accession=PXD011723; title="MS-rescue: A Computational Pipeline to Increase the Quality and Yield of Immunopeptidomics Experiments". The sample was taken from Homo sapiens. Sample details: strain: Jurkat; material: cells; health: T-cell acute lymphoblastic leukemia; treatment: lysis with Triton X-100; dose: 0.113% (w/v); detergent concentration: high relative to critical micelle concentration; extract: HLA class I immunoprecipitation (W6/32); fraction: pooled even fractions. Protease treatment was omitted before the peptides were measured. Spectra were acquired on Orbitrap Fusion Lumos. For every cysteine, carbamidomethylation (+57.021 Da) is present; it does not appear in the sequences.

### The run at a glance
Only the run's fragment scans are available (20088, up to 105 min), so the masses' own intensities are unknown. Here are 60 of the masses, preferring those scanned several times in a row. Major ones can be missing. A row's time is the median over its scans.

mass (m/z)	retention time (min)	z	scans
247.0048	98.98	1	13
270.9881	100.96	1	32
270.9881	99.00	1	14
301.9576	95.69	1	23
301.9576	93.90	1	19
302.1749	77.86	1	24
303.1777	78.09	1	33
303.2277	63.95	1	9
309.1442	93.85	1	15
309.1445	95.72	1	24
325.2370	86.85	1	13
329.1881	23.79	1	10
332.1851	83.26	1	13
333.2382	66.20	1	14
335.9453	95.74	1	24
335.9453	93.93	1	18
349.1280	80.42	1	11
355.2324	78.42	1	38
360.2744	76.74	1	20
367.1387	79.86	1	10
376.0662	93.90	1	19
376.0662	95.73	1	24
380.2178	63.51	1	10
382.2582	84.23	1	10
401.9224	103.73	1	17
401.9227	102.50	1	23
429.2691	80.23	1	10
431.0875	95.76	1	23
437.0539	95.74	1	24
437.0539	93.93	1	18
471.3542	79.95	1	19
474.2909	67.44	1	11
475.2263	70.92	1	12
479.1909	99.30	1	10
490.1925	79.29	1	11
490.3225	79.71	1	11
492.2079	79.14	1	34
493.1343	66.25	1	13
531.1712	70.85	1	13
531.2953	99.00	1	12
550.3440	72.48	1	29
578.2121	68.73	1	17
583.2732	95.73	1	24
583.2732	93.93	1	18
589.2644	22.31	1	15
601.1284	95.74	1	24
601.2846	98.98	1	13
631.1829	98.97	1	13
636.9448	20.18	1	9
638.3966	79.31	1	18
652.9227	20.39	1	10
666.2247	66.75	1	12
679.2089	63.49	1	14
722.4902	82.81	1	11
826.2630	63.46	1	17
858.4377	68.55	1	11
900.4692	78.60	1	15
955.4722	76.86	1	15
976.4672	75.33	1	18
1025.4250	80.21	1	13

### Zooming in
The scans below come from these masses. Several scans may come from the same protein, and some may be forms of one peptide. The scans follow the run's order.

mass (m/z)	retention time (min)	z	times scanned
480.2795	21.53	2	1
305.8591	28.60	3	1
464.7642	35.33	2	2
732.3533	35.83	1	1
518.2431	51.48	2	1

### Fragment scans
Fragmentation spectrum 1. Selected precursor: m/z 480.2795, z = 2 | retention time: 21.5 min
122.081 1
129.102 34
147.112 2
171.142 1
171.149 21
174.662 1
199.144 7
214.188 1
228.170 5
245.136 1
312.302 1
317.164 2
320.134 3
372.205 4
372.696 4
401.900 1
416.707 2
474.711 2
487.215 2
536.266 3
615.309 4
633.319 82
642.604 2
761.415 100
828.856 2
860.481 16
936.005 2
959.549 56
Call: VVKPNTSSK (confidence 99%)
Source protein: GPI ethanolamine phosphate transferase, stabilizing subunit (PIGF, Q07326)
Peak labels:
mz,ion
129.102,y1-H2O
147.112,y1
171.149,a2
199.144,b2
228.170,internal-VK
317.164,y6^2+
372.205,y7-H2O^2+
372.696,y7-NH3^2+
487.215,internal-PNTSS
536.266,y5
615.309,y6-H2O
633.319,y6
761.415,y7
860.481,y8
959.549,p

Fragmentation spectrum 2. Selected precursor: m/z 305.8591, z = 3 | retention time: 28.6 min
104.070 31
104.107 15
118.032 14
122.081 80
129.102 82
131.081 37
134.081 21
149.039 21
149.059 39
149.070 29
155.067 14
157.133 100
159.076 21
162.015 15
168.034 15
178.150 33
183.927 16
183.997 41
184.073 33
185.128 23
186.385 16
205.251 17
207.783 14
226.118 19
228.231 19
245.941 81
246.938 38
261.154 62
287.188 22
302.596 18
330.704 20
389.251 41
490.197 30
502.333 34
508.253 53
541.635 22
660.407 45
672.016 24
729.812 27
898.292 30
Call: ALASALKNK (confidence 99%)
Source protein: Guanine nucleotide-binding protein-like 3-like protein (GNL3L, Q9NVN8)
Peak labels:
mz,ion
129.102,y1-H2O
131.081,y2^2+
157.133,a2
185.128,b2
261.154,y2
287.188,y5^2+
330.704,y6^2+
389.251,y3
502.333,y4
660.407,y6

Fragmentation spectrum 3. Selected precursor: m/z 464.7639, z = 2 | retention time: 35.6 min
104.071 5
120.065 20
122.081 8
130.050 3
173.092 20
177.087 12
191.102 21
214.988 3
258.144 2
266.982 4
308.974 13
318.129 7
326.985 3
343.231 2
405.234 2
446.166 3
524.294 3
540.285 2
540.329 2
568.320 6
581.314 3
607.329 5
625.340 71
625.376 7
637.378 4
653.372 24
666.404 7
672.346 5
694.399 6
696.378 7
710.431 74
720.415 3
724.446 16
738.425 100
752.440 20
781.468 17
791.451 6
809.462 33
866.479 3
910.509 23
Call: TPRGGVGIAT (confidence 90%)
Source protein: Kelch-like protein 8 (KLHL8, Q9P2G9)
Peak labels:
mz,ion
120.065,y1
173.092,y2-H2O
191.102,y2
405.234,b9^2+
524.294,internal-PRGGVG
540.329,a6
568.320,b6
607.329,b7-H2O
625.340,b7
710.431,a8
720.415,b8-H2O
738.425,b8
781.468,a9
791.451,b9-H2O
809.462,b9

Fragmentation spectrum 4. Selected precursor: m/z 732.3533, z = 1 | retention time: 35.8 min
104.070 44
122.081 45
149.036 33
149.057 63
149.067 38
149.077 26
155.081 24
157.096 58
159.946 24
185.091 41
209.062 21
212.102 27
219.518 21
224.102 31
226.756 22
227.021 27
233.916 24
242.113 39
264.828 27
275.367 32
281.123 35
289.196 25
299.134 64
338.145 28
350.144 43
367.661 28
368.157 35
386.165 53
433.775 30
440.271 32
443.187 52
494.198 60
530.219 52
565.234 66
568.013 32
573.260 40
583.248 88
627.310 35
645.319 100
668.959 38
Call: SPGGSGSAL (confidence 99%)
Source protein: DENN domain-containing protein 4B (DENND4B, O75064)
Peak labels:
mz,ion
155.081,internal-PG
157.096,a2
185.091,b2
212.102,internal-PGG
242.113,b3
281.123,b4-H2O
299.134,b4
368.157,b5-H2O
386.165,b5
443.187,b6
530.219,b7
583.248,b8-H2O
627.310,y8-H2O
645.319,y8

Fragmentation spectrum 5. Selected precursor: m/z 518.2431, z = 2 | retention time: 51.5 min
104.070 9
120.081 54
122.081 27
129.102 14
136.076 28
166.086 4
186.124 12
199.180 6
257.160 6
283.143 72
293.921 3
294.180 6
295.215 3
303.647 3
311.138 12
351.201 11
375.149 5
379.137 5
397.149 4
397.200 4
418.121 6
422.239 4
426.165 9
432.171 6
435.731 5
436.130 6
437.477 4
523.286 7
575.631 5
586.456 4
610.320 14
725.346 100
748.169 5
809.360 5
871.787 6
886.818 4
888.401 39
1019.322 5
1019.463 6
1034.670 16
Call: FYDSTAGKF (confidence 99%)
Source protein: 5'-deoxynucleotidase HDDC2 (HDDC2, Q7Z4H3)
Peak labels:
mz,ion
120.081,immonium F
136.076,immonium Y
166.086,y1
186.124,internal-GK
257.160,internal-AGK
283.143,a2
294.180,y2
311.138,b2
351.201,y3
375.149,internal-DSTA
422.239,y4
426.165,b3
523.286,y5
610.320,y6
725.346,y7
888.401,y8

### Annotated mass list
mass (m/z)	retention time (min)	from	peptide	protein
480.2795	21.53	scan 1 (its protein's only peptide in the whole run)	VVKPNTSSK	PIGF (rests on one peptide)
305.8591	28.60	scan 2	ALASALKNK	GNL3L
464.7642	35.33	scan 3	TPRGGVGIAT	KLHL8
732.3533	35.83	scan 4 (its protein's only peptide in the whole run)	SPGGSGSAL	DENND4B (rests on one peptide)
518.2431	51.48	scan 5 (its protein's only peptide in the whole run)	FYDSTAGKF	HDDC2 (rests on one peptide)